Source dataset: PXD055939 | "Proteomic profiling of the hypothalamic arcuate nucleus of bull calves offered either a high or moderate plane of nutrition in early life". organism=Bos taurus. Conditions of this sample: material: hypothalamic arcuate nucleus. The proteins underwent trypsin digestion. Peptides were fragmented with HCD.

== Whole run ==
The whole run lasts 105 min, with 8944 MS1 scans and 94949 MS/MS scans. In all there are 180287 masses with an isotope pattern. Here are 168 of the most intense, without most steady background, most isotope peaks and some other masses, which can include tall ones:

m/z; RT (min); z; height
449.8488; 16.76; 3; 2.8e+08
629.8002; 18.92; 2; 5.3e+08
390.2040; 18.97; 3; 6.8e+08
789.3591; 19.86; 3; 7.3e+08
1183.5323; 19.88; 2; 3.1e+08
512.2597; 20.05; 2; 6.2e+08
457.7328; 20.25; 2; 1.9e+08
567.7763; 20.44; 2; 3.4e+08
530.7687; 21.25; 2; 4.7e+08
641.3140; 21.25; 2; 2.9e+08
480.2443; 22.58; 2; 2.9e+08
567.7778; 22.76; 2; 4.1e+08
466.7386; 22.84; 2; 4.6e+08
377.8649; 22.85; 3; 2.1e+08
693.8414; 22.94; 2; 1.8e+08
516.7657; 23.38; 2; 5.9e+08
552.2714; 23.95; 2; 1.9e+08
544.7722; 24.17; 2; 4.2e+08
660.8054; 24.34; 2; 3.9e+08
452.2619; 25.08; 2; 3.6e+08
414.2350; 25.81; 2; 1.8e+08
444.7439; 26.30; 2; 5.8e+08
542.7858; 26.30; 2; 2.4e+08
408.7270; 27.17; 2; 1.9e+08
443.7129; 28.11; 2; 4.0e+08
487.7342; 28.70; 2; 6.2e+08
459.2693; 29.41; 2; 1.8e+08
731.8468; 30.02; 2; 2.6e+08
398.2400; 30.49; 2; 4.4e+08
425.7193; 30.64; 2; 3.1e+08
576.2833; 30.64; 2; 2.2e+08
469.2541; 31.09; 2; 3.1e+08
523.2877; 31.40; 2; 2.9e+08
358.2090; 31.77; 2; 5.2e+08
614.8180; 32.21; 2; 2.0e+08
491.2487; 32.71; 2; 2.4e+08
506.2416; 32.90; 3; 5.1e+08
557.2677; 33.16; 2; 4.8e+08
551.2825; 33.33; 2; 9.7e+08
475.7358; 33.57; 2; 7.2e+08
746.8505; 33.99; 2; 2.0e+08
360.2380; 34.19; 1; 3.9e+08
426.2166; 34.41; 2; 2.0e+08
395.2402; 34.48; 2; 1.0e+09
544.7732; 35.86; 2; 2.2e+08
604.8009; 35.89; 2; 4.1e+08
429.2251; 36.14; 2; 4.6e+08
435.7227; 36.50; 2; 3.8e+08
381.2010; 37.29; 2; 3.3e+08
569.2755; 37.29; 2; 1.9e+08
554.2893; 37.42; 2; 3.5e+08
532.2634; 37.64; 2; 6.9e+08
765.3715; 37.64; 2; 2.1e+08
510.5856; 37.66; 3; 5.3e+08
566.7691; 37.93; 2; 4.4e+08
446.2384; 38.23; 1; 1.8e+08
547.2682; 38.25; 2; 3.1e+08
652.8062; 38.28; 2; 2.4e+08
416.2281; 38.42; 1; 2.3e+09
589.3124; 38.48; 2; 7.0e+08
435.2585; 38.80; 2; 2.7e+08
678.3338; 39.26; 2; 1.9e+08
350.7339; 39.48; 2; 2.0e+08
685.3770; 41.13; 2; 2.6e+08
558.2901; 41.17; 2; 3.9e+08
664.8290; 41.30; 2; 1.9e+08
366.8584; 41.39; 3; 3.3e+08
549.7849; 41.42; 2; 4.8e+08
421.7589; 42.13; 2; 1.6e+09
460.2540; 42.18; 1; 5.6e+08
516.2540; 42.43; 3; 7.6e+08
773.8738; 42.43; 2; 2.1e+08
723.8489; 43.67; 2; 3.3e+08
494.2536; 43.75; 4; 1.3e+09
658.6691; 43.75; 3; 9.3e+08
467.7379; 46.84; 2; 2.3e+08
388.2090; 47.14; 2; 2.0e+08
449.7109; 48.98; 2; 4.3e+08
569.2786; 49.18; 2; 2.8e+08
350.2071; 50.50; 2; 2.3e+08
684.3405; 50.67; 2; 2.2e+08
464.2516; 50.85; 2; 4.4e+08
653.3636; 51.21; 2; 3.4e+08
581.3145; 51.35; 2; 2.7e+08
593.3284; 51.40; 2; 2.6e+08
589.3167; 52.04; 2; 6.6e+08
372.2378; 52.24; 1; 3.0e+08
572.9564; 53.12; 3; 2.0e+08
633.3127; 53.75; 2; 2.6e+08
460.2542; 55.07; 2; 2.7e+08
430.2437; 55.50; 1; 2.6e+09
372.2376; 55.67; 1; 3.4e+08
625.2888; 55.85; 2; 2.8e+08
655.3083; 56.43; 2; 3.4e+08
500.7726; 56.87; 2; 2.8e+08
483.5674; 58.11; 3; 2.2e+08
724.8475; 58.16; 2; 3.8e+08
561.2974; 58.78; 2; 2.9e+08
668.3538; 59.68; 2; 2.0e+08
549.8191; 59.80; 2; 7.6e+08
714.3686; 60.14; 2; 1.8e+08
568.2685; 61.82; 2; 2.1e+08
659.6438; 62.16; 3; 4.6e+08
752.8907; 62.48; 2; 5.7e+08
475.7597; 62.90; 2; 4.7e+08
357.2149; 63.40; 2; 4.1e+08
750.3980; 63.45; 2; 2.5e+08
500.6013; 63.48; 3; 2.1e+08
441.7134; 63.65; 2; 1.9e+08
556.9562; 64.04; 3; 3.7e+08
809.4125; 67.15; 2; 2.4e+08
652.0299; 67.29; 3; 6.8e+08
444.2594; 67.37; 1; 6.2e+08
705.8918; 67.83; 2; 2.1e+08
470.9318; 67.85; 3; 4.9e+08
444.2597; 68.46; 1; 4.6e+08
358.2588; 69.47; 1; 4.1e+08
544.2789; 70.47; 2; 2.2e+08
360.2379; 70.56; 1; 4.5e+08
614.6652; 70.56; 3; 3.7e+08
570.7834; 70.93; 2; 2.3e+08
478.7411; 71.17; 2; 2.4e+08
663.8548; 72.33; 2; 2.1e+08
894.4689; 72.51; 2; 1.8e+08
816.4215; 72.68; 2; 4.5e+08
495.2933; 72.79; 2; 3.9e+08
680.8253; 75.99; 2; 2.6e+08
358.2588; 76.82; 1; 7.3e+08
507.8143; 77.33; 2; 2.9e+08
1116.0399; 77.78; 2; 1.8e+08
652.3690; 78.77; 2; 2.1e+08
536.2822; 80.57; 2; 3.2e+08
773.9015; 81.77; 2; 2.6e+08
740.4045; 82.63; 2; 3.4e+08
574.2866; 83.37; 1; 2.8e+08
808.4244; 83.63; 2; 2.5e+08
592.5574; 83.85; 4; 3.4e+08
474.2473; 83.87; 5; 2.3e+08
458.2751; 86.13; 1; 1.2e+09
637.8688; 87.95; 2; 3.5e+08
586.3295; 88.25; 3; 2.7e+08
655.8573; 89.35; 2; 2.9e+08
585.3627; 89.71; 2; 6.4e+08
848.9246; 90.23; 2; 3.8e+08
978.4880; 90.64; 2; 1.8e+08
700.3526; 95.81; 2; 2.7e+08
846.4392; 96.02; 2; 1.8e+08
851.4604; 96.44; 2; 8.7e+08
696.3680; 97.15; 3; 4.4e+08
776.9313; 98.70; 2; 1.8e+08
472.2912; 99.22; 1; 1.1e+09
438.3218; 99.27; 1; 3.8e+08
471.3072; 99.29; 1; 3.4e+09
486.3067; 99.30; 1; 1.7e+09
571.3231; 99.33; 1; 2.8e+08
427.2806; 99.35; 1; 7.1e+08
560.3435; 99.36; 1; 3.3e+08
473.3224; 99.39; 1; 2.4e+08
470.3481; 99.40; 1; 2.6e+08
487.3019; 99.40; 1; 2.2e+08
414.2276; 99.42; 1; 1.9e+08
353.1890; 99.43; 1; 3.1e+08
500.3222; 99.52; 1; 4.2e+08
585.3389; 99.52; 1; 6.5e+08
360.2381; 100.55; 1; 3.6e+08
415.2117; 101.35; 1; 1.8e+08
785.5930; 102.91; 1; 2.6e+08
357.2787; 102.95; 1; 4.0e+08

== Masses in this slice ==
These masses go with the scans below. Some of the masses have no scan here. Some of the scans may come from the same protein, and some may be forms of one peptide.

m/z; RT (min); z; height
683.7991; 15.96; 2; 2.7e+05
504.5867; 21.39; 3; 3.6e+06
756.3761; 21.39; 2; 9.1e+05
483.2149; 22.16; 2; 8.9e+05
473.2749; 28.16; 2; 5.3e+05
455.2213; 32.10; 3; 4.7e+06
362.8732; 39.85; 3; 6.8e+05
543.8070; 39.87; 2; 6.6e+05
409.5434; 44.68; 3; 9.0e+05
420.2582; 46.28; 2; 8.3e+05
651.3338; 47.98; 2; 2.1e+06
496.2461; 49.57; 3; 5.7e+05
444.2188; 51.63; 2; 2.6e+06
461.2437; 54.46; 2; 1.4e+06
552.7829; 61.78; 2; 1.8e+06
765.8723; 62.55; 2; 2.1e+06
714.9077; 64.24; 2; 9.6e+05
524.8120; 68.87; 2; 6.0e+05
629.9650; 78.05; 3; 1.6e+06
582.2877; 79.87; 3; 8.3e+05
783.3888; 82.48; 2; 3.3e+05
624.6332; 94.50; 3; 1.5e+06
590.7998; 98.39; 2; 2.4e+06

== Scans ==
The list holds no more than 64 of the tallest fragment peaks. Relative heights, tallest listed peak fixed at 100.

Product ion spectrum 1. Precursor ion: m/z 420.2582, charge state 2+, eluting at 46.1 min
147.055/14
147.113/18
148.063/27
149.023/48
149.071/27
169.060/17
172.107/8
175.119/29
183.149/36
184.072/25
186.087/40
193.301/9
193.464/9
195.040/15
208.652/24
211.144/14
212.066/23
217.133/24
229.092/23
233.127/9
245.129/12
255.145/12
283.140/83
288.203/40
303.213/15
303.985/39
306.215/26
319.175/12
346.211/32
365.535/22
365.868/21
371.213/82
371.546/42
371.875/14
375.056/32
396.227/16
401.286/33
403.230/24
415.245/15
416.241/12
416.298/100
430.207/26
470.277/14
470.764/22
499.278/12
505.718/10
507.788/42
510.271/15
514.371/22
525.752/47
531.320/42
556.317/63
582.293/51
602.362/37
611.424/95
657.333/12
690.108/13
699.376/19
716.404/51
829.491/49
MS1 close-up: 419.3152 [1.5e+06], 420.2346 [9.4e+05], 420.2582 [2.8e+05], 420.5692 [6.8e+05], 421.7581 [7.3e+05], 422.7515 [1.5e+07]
What each peak is:
y1 175.119
b2-NH3 212.066
b2 229.092
y2 288.203
y5 2+ 306.215
y3 401.286
y4 514.371
y5 611.424
Top hit: NNPILLR
Chance of being right: 99%
Runners-up: none
Source protein: glutamate carboxypeptidase II (FOLH1, F1MUP1)
Likely also present: FPGQLNADLRK, charge 3, m/z 420.23; its peaks: y1 147.113, b2 245.129, y2 303.213, y3 416.298, b4 430.207, y4 531.320, y5 602.362, b6 657.333, y6 716.404, y7 829.491

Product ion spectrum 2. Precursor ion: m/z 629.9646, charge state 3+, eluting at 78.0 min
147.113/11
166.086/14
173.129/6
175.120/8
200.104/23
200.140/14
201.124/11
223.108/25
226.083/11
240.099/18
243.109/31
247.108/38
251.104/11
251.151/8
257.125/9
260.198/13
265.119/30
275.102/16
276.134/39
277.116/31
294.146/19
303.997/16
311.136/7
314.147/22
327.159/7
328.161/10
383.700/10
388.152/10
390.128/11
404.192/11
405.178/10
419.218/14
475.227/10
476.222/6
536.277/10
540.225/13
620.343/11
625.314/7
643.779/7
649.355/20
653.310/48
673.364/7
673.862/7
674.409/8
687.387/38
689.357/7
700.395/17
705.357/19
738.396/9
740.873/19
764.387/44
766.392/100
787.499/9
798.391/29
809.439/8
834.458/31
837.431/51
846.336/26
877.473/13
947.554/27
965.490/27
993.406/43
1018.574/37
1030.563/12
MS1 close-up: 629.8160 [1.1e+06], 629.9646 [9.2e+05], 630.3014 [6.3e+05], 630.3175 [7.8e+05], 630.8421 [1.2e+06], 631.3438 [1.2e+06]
What each peak is:
y1 147.113
y2 260.198
a2 265.119
b2-H2O 275.102
b3-H2O 390.128
y4 536.277
y5 649.355
y12-CH4SO 2+ 673.364
y12-CH4SO 2+ isotope 673.862
y12 2+ 705.357
y13 2+ 740.873
y6 764.387
y14-CH4SO 2+ 766.392
y14 2+ 798.391
b8-H2O 846.336
y7 877.473
b9-H2O 993.406
Top hit: EYDAGRDGFIDLM[+15.9949]ELK
Chance of being right: 99%
Runners-up: none
Source protein: EF-hand domain-containing protein D2 (EFHD2, A5D7A0)

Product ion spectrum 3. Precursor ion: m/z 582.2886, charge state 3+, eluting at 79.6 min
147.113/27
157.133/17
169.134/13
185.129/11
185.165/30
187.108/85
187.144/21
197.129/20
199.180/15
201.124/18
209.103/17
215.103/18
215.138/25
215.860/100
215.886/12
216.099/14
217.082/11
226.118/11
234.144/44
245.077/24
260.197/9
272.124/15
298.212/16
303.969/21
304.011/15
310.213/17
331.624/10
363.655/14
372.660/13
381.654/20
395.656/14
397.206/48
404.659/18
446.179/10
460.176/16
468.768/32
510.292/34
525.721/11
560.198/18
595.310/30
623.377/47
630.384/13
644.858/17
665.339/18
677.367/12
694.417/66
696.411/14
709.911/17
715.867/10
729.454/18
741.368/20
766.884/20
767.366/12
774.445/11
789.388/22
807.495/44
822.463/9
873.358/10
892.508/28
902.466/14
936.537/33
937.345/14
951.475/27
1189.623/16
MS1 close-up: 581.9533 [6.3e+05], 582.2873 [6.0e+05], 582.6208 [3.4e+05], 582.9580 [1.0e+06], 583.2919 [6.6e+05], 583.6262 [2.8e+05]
What each peak is: -
Top hit: none found
Some peaks fit a peptide that may have been co-isolated: AHM[+15.9949]GM[+15.9949]FTELAILYSK, charge 3, m/z 581.95; its peaks: y1 147.113, b2 209.103, y2 234.144, y3 397.206, y4 510.292, b5 560.198, y5 623.377, y6 694.417, y7 807.495, y8 936.537

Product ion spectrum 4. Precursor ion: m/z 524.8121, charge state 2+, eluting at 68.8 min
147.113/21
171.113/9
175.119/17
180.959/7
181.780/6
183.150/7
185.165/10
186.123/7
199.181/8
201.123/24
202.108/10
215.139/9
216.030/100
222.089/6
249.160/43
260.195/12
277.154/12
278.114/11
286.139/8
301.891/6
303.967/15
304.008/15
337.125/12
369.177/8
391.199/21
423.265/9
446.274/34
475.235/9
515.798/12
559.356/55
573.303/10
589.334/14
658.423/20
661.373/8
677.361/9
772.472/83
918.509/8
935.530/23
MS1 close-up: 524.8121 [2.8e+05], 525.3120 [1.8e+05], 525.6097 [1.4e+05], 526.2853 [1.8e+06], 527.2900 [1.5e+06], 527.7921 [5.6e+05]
What each peak is:
IG internal 171.113
y1 175.119
TL internal 215.139
a2 249.160
b2 277.154
YN internal 278.114
b3 391.199
y4 446.274
p-H2O 2+ 515.798
y5 559.356
y6 658.423
y7 772.472
y8-NH3 918.509
y8 935.530
Top hit: IYNVIGTLR
Chance of being right: 65%
Runners-up: IYNVIGTIR, probability 35%
The I/L forms fit the peaks equally well.
Source protein: glutamate carboxypeptidase II (FOLH1, F1MUP1)

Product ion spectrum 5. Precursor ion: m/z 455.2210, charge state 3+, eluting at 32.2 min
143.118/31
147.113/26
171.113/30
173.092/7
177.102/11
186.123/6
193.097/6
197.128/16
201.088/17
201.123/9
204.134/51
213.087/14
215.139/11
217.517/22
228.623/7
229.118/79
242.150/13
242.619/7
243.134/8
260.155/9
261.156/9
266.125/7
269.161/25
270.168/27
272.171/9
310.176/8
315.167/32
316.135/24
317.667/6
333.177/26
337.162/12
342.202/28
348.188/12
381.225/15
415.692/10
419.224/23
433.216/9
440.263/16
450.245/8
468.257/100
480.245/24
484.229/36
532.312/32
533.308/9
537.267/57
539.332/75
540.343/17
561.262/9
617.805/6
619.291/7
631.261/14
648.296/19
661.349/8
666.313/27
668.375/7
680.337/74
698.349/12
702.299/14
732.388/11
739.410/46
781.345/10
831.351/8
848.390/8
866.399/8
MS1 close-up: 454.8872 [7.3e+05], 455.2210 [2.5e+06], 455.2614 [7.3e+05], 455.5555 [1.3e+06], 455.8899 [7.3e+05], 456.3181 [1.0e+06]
What each peak is:
y1 147.113
y2-H2O 186.123
y2 204.134
a2 215.139
b2 243.134
y3-H2O 315.167
y3 333.177
b3-H2O 381.225
b4-H2O 468.257
y4 480.245
y5 537.267
y10 2+ 561.262
y11 2+ 617.805
y6-H2O 648.296
y6 666.313
b6-H2O 680.337
b6 698.349
b8-H2O 866.399
Top hit: ELRSPDEGFEGK
Chance of being right: 99%
Runners-up: none
Source protein: glutamate carboxypeptidase II (FOLH1, F1MUP1)
Likely also present: AVAEPAVPR, charge 2, m/z 455.26; its peaks: b2 171.113, b3 242.150, y2 272.171, y5 539.332, y6 668.375, y7 739.410

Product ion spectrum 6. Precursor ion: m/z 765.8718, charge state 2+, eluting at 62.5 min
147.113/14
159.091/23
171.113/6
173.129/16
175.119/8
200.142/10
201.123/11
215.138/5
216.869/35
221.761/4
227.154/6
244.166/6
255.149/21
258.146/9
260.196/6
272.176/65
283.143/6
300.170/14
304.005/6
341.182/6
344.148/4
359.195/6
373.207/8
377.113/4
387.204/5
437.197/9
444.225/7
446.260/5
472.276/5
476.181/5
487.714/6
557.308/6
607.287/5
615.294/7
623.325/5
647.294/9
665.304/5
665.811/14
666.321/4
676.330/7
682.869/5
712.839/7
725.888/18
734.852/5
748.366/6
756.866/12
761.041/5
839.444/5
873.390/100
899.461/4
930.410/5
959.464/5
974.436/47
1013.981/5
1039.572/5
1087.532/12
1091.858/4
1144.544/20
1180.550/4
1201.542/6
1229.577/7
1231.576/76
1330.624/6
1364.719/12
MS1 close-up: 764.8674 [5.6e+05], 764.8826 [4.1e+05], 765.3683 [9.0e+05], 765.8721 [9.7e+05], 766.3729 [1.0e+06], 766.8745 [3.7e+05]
What each peak is:
immonium W 159.091
GL internal 171.113
LS-CO internal 173.129
y1 175.119
LS internal 201.123
LT internal 215.138
y2-NH3 255.149
LSG internal 258.146
y2 272.176
b2 300.170
SGLT internal 359.195
b3 387.204
y7 2+ 437.197
b4 444.225
y8 2+ 487.714
b5 557.308
y11-H2O 2+ 607.287
y5 647.294
p-H2O 2+ 756.866
y7 873.390
y8 974.436
y9 1087.532
y10 1144.544
y11 1231.576
Top hit: WLSGLTPEQSC[+57.0215]PR
Chance of being right: 99%
Runners-up: none
Source protein: TAP binding protein (TAPBP, A0AAA9SIH1)

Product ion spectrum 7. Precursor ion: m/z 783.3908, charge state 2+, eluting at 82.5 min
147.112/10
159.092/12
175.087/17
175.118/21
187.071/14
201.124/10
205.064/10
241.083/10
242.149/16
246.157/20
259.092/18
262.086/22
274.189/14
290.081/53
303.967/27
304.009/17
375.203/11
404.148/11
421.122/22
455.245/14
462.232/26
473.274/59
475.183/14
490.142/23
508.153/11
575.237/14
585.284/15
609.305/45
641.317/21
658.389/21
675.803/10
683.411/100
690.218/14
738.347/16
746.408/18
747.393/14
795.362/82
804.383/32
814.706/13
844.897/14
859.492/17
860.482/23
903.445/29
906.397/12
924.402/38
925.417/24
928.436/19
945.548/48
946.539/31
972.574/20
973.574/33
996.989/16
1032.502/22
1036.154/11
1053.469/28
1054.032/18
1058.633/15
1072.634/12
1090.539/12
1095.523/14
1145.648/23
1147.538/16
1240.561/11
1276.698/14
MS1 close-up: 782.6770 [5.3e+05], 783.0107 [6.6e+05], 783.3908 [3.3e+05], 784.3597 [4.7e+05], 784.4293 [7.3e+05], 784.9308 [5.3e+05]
What each peak is:
y1 147.112
y2-NH3 201.124
a2 262.086
b2 290.081
b3 421.122
y5 473.274
b4-H2O 490.142
b4 508.153
y7 683.411
y9 945.548
y10 1058.633
y11 1145.648
y12 1276.698
Top hit: C[+57.0215]EMSLYVPLPASAK
Chance of being right: 99%
Runners-up: none
Source protein: TAP binding protein (TAPBP, A0AAA9SIH1)
Likely also present: AFVHWYVGEGM[+15.9949]EEGEFSEAR, charge 3, m/z 782.68; its peaks: y1 175.118, y2 246.157, y4 462.232, b5 641.317, y6 738.347, y7 795.362, b6 804.383, y8 924.402

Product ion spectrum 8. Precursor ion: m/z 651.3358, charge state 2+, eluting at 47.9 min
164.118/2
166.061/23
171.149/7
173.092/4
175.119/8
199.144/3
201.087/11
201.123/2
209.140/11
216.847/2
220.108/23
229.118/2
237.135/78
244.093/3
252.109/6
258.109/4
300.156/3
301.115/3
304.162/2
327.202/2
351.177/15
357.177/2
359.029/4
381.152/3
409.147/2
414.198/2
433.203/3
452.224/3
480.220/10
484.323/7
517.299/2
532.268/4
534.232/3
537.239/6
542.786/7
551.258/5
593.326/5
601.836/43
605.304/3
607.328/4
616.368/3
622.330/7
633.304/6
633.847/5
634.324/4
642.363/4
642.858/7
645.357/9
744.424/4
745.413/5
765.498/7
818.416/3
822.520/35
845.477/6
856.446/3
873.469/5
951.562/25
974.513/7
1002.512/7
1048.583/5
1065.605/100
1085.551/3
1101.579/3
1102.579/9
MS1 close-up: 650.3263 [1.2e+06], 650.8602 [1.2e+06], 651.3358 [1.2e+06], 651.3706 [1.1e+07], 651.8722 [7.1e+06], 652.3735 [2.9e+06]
What each peak is:
a2 173.092
b2 201.087
b3 300.156
y4 517.299
y5 616.368
y6 745.413
y7-NH3 856.446
y7 873.469
y8 1002.512
y9 1101.579
Top hit: AEVEQEVEQLK
Chance of being right: 90%
Runners-up: none
Source protein: Optineurin (OPTN, Q3ZC32)
Likely also present: VVQETVLVEER, charge 2, m/z 650.86; its peaks: y1 175.119, b2 199.144, y2 304.162, b3 327.202, y3 433.203, y5 645.357, y6 744.424, y7 845.477, y8 974.513, y9 1102.579

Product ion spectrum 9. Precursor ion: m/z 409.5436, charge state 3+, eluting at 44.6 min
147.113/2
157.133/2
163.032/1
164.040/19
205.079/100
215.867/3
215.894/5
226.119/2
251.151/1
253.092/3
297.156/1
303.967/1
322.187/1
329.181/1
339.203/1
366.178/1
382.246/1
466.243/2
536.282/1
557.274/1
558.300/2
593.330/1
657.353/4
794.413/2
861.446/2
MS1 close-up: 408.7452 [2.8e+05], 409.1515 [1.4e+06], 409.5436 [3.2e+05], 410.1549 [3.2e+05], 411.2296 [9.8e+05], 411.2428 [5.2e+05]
What each peak is:
y2 322.187
y9 2+ 558.300
Top hit: [-17.0265]-QIEETLAHFR
Chance of being right: 60%
Runners-up: none
Source protein: Hexokinase-1 (HK1, P27595), if the peptide is right

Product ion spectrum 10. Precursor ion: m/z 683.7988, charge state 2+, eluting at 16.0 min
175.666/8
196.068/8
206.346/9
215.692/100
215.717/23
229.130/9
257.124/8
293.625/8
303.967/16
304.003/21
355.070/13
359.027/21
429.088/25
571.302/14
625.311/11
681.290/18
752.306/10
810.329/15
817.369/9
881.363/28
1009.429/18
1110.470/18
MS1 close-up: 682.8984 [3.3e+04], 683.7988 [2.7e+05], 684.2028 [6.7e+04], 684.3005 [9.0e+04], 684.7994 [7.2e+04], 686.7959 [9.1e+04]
What each peak is:
a3 229.130
b3 257.124
y5 681.290
y6 810.329
y7-CH4SO 817.369
y7 881.363
y8 1009.429
y9 1110.470
Top hit: GAQTQAEEEM[+15.9949]TR
Chance of being right: 90%
Runners-up: none
Source protein: Follistatin-related protein 1 (FSTL1, Q58D84)

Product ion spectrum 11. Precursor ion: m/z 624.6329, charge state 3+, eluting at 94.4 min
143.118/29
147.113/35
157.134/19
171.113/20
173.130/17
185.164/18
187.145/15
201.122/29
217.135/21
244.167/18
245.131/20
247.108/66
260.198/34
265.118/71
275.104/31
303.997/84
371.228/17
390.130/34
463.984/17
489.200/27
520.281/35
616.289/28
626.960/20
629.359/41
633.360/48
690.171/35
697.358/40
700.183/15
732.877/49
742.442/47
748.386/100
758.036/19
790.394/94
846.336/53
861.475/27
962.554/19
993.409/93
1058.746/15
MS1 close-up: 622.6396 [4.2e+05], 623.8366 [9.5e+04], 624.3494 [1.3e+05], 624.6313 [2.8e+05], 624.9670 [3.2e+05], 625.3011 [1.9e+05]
Relative to scan 2, this peptide measures about 16.00 Da lighter. The peaks in common include that scan's y1 and y2. Moved by the same mass, divided by the ion's charge: that scan's y4 to 520.281, y5 to 633.360, y6 to 748.386, y7 to 861.475, y12 2+ to 697.358.
What each peak is:
y1 147.113
LM-CO internal 217.135
LM internal 245.131
y2 260.198
a2 265.118
b2-H2O 275.104
y3-H2O 371.228
b3-H2O 390.130
DLME internal 489.200
y4 520.281
y5 633.360
y12 2+ 697.358
y13 2+ 732.877
y6 748.386
y14 2+ 790.394
b8-H2O 846.336
y7 861.475
b9-H2O 993.409
Top hit: EYDAGRDGFIDLMELK
Chance of being right: 99%
Runners-up: none
Source protein: EF-hand domain-containing protein D2 (EFHD2, A5D7A0)

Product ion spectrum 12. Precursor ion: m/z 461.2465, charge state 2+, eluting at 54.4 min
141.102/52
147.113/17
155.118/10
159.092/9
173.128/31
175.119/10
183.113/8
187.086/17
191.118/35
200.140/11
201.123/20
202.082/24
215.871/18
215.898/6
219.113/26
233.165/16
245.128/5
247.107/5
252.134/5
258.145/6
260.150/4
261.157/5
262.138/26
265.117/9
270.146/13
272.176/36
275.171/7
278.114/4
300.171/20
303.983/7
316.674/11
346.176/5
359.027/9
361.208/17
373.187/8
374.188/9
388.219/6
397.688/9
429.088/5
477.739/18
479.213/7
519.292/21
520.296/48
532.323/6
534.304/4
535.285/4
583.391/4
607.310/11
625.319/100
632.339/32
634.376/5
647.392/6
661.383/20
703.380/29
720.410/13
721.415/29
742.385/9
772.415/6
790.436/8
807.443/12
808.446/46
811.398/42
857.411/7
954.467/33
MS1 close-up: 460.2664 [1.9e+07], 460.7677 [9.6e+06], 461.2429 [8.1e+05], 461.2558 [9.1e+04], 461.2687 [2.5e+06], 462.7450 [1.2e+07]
What each peak is:
y1 147.113
a2 191.118
b2 219.113
y6 2+ 316.674
y4 388.219
y5 535.285
y6 632.339
y7 703.380
Top hit: AFAPFSGPK
Chance of being right: 99%
Runners-up: none
Source protein: Xaa-Pro dipeptidase (PEPD, A0AAA9U062)

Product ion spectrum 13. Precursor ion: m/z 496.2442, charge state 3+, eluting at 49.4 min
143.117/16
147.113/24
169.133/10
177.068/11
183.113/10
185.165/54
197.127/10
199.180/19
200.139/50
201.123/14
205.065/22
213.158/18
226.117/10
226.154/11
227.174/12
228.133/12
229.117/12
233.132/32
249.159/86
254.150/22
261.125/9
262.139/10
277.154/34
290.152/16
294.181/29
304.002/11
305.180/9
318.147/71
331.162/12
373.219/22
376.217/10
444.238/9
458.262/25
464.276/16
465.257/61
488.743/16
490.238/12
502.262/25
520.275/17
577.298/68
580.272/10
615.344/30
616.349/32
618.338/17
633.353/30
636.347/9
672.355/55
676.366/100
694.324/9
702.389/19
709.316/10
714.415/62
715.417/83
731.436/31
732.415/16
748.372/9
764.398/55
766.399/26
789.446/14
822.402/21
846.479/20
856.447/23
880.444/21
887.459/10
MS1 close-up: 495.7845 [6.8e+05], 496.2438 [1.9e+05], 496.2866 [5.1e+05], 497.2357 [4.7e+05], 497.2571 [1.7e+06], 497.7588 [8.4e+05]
What each peak is:
y1 147.113
b2-H2O 183.113
b2 201.123
y2 262.139
y4 458.262
p-H2O 3+ 490.238
y12 2+ 694.324
Top hit: VTSDHINFDPVDK
Chance of being right: 90%
Runners-up: none
Source protein: Interleukin 6 cytokine family signal transducer (IL6ST, E1BD36)

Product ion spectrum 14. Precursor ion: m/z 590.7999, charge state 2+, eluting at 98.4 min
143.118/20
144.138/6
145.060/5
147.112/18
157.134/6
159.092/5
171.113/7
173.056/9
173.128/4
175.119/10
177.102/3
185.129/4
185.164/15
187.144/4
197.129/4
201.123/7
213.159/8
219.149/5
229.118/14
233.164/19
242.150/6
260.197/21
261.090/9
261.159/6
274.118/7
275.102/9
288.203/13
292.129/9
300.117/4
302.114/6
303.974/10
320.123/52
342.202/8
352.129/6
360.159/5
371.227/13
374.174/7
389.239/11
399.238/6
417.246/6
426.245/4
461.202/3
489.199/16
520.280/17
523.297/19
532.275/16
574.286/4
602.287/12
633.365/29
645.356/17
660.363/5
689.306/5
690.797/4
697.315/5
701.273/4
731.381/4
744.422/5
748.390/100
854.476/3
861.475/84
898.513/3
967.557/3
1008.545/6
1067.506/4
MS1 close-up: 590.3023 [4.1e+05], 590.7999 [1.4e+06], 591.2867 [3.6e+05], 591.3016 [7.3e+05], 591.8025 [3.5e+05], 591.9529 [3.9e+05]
Relative to scan 11, the neutral mass is about 691.29 Da lighter. Recurring here: scan 11's y1, y2, y4, y5, y6 and y7.
What each peak is:
a2 145.060
y1 147.112
b2 173.056
ID-CO internal 201.123
ID internal 229.118
FI-CO internal 233.164
y2 260.197
ME internal 261.090
FI internal 261.159
a3 292.129
b3-H2O 302.114
b3 320.123
IDL internal 342.202
DLM internal 360.159
y3-H2O 371.227
LME internal 374.174
y3 389.239
DLME internal 489.199
y4 520.280
y5 633.365
y6 748.390
y7 861.475
y8 1008.545
Top hit: DGFIDLMELK
Chance of being right: 99%
Runners-up: none
Source protein: EF-hand domain-containing protein D2 (EFHD2, A5D7A0) (or a close relative)

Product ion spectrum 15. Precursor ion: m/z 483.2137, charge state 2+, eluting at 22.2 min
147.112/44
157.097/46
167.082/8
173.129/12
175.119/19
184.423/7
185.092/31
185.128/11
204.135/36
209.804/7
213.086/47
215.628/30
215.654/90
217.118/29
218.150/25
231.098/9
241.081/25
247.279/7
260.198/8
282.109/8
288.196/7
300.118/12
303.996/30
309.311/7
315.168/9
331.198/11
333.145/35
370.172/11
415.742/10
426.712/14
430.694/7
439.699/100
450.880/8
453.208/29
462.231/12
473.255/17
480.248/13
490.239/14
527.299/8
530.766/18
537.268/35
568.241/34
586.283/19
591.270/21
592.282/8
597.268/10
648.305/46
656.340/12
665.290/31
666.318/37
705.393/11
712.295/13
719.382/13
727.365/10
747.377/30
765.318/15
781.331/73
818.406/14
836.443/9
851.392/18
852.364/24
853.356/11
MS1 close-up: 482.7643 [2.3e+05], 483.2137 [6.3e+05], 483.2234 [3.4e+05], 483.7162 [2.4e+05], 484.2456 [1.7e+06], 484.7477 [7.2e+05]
Compared with scan 5, this peptide measures about 398.23 Da lighter. Recurring here: that scan's y1, y2, y4, y5 and y6. Shifted by that mass: scan 5's b6 to 300.118 (b3 here).
What each peak is:
y1 147.112
a2 157.097
b2-H2O 167.082
b2 185.092
y2 204.135
b3-H2O 282.109
b3 300.118
y3-H2O 315.168
y8-H2O 2+ 430.694
y8 2+ 439.699
y4-H2O 462.231
y4 480.248
y5 537.268
y6-H2O 648.305
y6 666.318
y7 781.331
Top hit: SPDEGFEGK
Chance of being right: 99%
Runners-up: none
Source protein: glutamate carboxypeptidase II (FOLH1, F1MUP1)

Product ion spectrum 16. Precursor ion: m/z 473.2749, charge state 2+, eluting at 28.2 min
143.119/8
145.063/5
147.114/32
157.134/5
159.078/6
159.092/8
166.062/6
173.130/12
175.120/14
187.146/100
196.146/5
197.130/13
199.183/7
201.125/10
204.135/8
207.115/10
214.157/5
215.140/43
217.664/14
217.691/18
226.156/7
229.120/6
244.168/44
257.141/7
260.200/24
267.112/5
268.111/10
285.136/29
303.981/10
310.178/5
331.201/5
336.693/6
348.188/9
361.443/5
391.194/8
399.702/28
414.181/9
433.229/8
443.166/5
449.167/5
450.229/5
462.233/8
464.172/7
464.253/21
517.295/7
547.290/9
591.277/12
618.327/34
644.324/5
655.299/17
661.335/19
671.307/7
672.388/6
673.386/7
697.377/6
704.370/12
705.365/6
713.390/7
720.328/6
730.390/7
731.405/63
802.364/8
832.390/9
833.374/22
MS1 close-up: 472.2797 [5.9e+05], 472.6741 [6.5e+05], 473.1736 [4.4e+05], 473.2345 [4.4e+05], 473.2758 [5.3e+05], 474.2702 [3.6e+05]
What each peak is: -
Top hit: not identified

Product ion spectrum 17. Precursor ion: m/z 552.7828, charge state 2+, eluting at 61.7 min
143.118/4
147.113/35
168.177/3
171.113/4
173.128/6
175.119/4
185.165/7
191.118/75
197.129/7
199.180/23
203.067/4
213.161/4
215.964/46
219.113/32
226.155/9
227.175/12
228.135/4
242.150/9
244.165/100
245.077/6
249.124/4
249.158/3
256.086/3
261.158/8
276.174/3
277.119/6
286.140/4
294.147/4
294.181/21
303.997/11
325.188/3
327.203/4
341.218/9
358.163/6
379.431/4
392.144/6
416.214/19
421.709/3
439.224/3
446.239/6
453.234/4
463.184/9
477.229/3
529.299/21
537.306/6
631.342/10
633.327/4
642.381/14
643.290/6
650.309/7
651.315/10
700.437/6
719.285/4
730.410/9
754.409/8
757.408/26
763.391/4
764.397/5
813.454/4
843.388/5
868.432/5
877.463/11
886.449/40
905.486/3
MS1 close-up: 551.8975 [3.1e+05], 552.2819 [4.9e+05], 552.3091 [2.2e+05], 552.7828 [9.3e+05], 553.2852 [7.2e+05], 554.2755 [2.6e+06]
What each peak is:
IG-CO internal 143.118
y1 147.113
IG internal 171.113
a2 191.118
II-CO internal 199.180
b2 219.113
y2-H2O 226.155
II internal 227.175
y2 244.165
ED internal 245.077
FE-CO internal 249.124
FE internal 277.119
IGD internal 286.140
EDI internal 358.163
FED internal 392.144
y4 416.214
b4 463.184
y5 529.299
y6 642.381
y7 757.408
b8-H2O 843.388
y8 886.449
Top hit: AFEDIIGDPK
Chance of being right: 99%
Runners-up: none
Source protein: Optineurin (OPTN, Q3ZC32)

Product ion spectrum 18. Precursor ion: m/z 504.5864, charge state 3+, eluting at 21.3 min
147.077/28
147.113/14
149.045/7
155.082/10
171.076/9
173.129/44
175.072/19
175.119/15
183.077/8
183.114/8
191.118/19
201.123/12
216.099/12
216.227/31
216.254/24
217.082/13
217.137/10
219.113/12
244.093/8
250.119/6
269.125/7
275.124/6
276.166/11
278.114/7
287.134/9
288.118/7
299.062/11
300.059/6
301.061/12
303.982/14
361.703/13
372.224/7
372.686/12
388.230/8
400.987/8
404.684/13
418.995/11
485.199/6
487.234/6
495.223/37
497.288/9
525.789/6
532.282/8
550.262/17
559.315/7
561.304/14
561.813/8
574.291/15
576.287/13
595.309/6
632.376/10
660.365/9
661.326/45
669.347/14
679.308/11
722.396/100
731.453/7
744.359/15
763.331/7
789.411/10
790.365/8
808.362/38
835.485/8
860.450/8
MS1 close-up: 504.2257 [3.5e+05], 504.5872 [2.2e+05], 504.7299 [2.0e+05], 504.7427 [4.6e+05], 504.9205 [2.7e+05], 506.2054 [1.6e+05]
What each peak is:
a2 147.077
y1 147.113
b2 175.072
b3-H2O 244.093
ATN-H2O internal 269.125
ATN internal 287.134
SEA internal 288.118
y6 2+ 361.703
y4 497.288
y9 2+ 525.789
y10 2+ 561.304
PQHNV internal 576.287
y12 2+ 669.347
y6 722.396
b8 790.365
y7 835.485
Top hit: SSSEATNIPQHNVK
Chance of being right: 99%
Runners-up: none
Source protein: glutamate carboxypeptidase II (FOLH1, F1MUP1)

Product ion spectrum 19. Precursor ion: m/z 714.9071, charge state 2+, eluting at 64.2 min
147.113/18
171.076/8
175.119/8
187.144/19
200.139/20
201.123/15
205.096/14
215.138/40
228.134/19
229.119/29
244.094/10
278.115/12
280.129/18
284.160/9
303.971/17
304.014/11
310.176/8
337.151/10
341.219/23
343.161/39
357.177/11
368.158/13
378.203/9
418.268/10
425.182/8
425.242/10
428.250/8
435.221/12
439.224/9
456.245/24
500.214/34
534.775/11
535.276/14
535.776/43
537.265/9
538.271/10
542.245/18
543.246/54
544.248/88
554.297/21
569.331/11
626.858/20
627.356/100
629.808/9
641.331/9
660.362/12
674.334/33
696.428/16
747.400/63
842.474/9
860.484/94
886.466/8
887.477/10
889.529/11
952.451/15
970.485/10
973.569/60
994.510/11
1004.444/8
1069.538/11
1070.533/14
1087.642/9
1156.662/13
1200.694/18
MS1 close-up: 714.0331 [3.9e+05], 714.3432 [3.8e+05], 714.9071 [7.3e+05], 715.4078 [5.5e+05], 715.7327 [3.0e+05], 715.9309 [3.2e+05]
What each peak is:
y1 147.113
a2 201.123
b2 229.119
NLL internal 341.219
b3 343.161
ENL internal 357.177
y4 418.268
a4 428.250
b4 456.245
b5 569.331
y6 660.362
y7 747.400
y8-H2O 842.474
y8 860.484
y9 973.569
y11 1200.694
Top hit: VENLLLSNQGTIK
Chance of being right: 99%
Runners-up: none
Source protein: Cyclin-G-associated kinase (GAK, F1MIB2)

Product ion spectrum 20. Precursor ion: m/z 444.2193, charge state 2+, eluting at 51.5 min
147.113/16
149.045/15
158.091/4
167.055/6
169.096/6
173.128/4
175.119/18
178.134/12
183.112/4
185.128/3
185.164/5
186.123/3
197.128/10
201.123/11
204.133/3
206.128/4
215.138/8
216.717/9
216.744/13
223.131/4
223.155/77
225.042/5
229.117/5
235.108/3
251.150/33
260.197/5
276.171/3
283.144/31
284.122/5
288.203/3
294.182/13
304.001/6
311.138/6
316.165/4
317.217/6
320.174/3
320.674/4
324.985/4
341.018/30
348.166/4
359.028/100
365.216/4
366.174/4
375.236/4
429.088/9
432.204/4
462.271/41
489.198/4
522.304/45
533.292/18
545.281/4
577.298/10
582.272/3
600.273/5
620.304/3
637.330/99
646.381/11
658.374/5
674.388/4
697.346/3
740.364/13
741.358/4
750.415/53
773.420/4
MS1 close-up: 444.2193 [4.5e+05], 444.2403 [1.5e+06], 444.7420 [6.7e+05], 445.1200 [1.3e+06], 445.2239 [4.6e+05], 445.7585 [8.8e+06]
What each peak is:
y1 147.113
y2-H2O 276.171
a2 283.144
y2 294.182
b2 311.138
y3 365.216
y4 462.271
y5 577.298
y6 740.364
Top hit: FYDPAFK
Chance of being right: 99%
Runners-up: none
Source protein: glutamate carboxypeptidase II (FOLH1, F1MUP1)

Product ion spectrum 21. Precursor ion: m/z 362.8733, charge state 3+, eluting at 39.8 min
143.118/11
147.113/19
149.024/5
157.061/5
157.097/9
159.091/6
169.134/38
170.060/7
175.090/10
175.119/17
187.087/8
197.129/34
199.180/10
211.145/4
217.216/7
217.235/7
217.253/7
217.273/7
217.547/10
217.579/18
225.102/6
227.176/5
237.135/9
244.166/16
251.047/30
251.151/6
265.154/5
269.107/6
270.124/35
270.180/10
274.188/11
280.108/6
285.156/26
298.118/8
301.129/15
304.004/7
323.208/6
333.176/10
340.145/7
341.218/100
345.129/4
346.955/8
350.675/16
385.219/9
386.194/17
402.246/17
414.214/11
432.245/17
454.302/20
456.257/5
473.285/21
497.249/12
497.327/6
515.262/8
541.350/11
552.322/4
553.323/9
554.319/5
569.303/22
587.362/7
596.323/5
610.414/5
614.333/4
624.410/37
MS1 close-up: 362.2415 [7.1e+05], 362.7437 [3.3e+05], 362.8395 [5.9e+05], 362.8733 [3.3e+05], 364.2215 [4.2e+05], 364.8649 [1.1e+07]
What each peak is:
y1 175.119
y2 274.188
b2 301.129
y3-NH3 385.219
y3 402.246
b3 414.214
y4-NH3 456.257
y4 473.285
b4-H2O 497.249
b4 515.262
b5-H2O 596.323
b5 614.333
Top hit: YHLTVAQVR
Chance of being right: 99%
Runners-up: none
Source protein: glutamate carboxypeptidase II (FOLH1, F1MUP1)
Likely also present: VGIIPPK, charge 2, m/z 362.24; its peaks: y1 147.113, b2 157.097, y2 244.166, b3 270.180, y3 341.218, y4 454.302, y6 624.410

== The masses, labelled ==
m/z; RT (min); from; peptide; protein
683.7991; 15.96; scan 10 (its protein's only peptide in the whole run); GAQTQAEEEM[+15.9949]TR; FSTL1 (rests on one peptide)
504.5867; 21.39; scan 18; SSSEATNIPQHNVK; FOLH1
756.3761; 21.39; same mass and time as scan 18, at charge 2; SSSEATNIPQHNVK; FOLH1
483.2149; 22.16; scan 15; SPDEGFEGK; FOLH1
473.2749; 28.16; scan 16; unassigned; -
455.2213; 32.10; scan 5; ELRSPDEGFEGK; FOLH1
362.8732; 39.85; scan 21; YHLTVAQVR; FOLH1
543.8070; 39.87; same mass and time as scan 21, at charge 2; YHLTVAQVR; FOLH1
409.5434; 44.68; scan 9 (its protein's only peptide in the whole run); [-17.0265]-QIEETLAHFR (uncertain); HK1, if the peptide is right (rests on one peptide)
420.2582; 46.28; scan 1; NNPILLR; FOLH1
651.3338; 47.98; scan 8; AEVEQEVEQLK; OPTN
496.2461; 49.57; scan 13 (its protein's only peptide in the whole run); VTSDHINFDPVDK; IL6ST (rests on one peptide)
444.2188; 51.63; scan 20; FYDPAFK; FOLH1
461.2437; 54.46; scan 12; AFAPFSGPK; PEPD
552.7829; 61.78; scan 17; AFEDIIGDPK; OPTN
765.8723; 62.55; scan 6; WLSGLTPEQSC[+57.0215]PR; TAPBP
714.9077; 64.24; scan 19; VENLLLSNQGTIK; GAK
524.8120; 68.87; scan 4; IYNVIGTLR (I or L uncertain); FOLH1
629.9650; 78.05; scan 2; EYDAGRDGFIDLM[+15.9949]ELK; EFHD2
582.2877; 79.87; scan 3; unassigned; -
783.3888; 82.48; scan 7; C[+57.0215]EMSLYVPLPASAK; TAPBP
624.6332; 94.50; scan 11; EYDAGRDGFIDLMELK; EFHD2
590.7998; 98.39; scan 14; DGFIDLMELK; EFHD2 (or a close relative)

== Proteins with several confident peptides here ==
- Scans 1, 4, 5, 15, 18, 20 and 21: 7 peptides of glutamate carboxypeptidase II (FOLH1, F1MUP1). These scans cover residues 45-58, 359-367, 484-495, 569-584 and 660-666 of its 754 residues.
- Scans 2, 11 and 14: 2 peptides of EF-hand domain-containing protein D2 (EFHD2, A5D7A0). These scans cover residues 105-120 of its 242 residues. 1 of the peptides could also come from a close relative.
- Scans 6 and 7: 2 peptides of TAP binding protein (TAPBP, A0AAA9SIH1). These scans cover residues 91-117 of its 494 residues.
- Scans 8 and 17: 2 peptides of Optineurin (OPTN, Q3ZC32). These scans cover residues 121-130 and 134-144 of its 573 residues.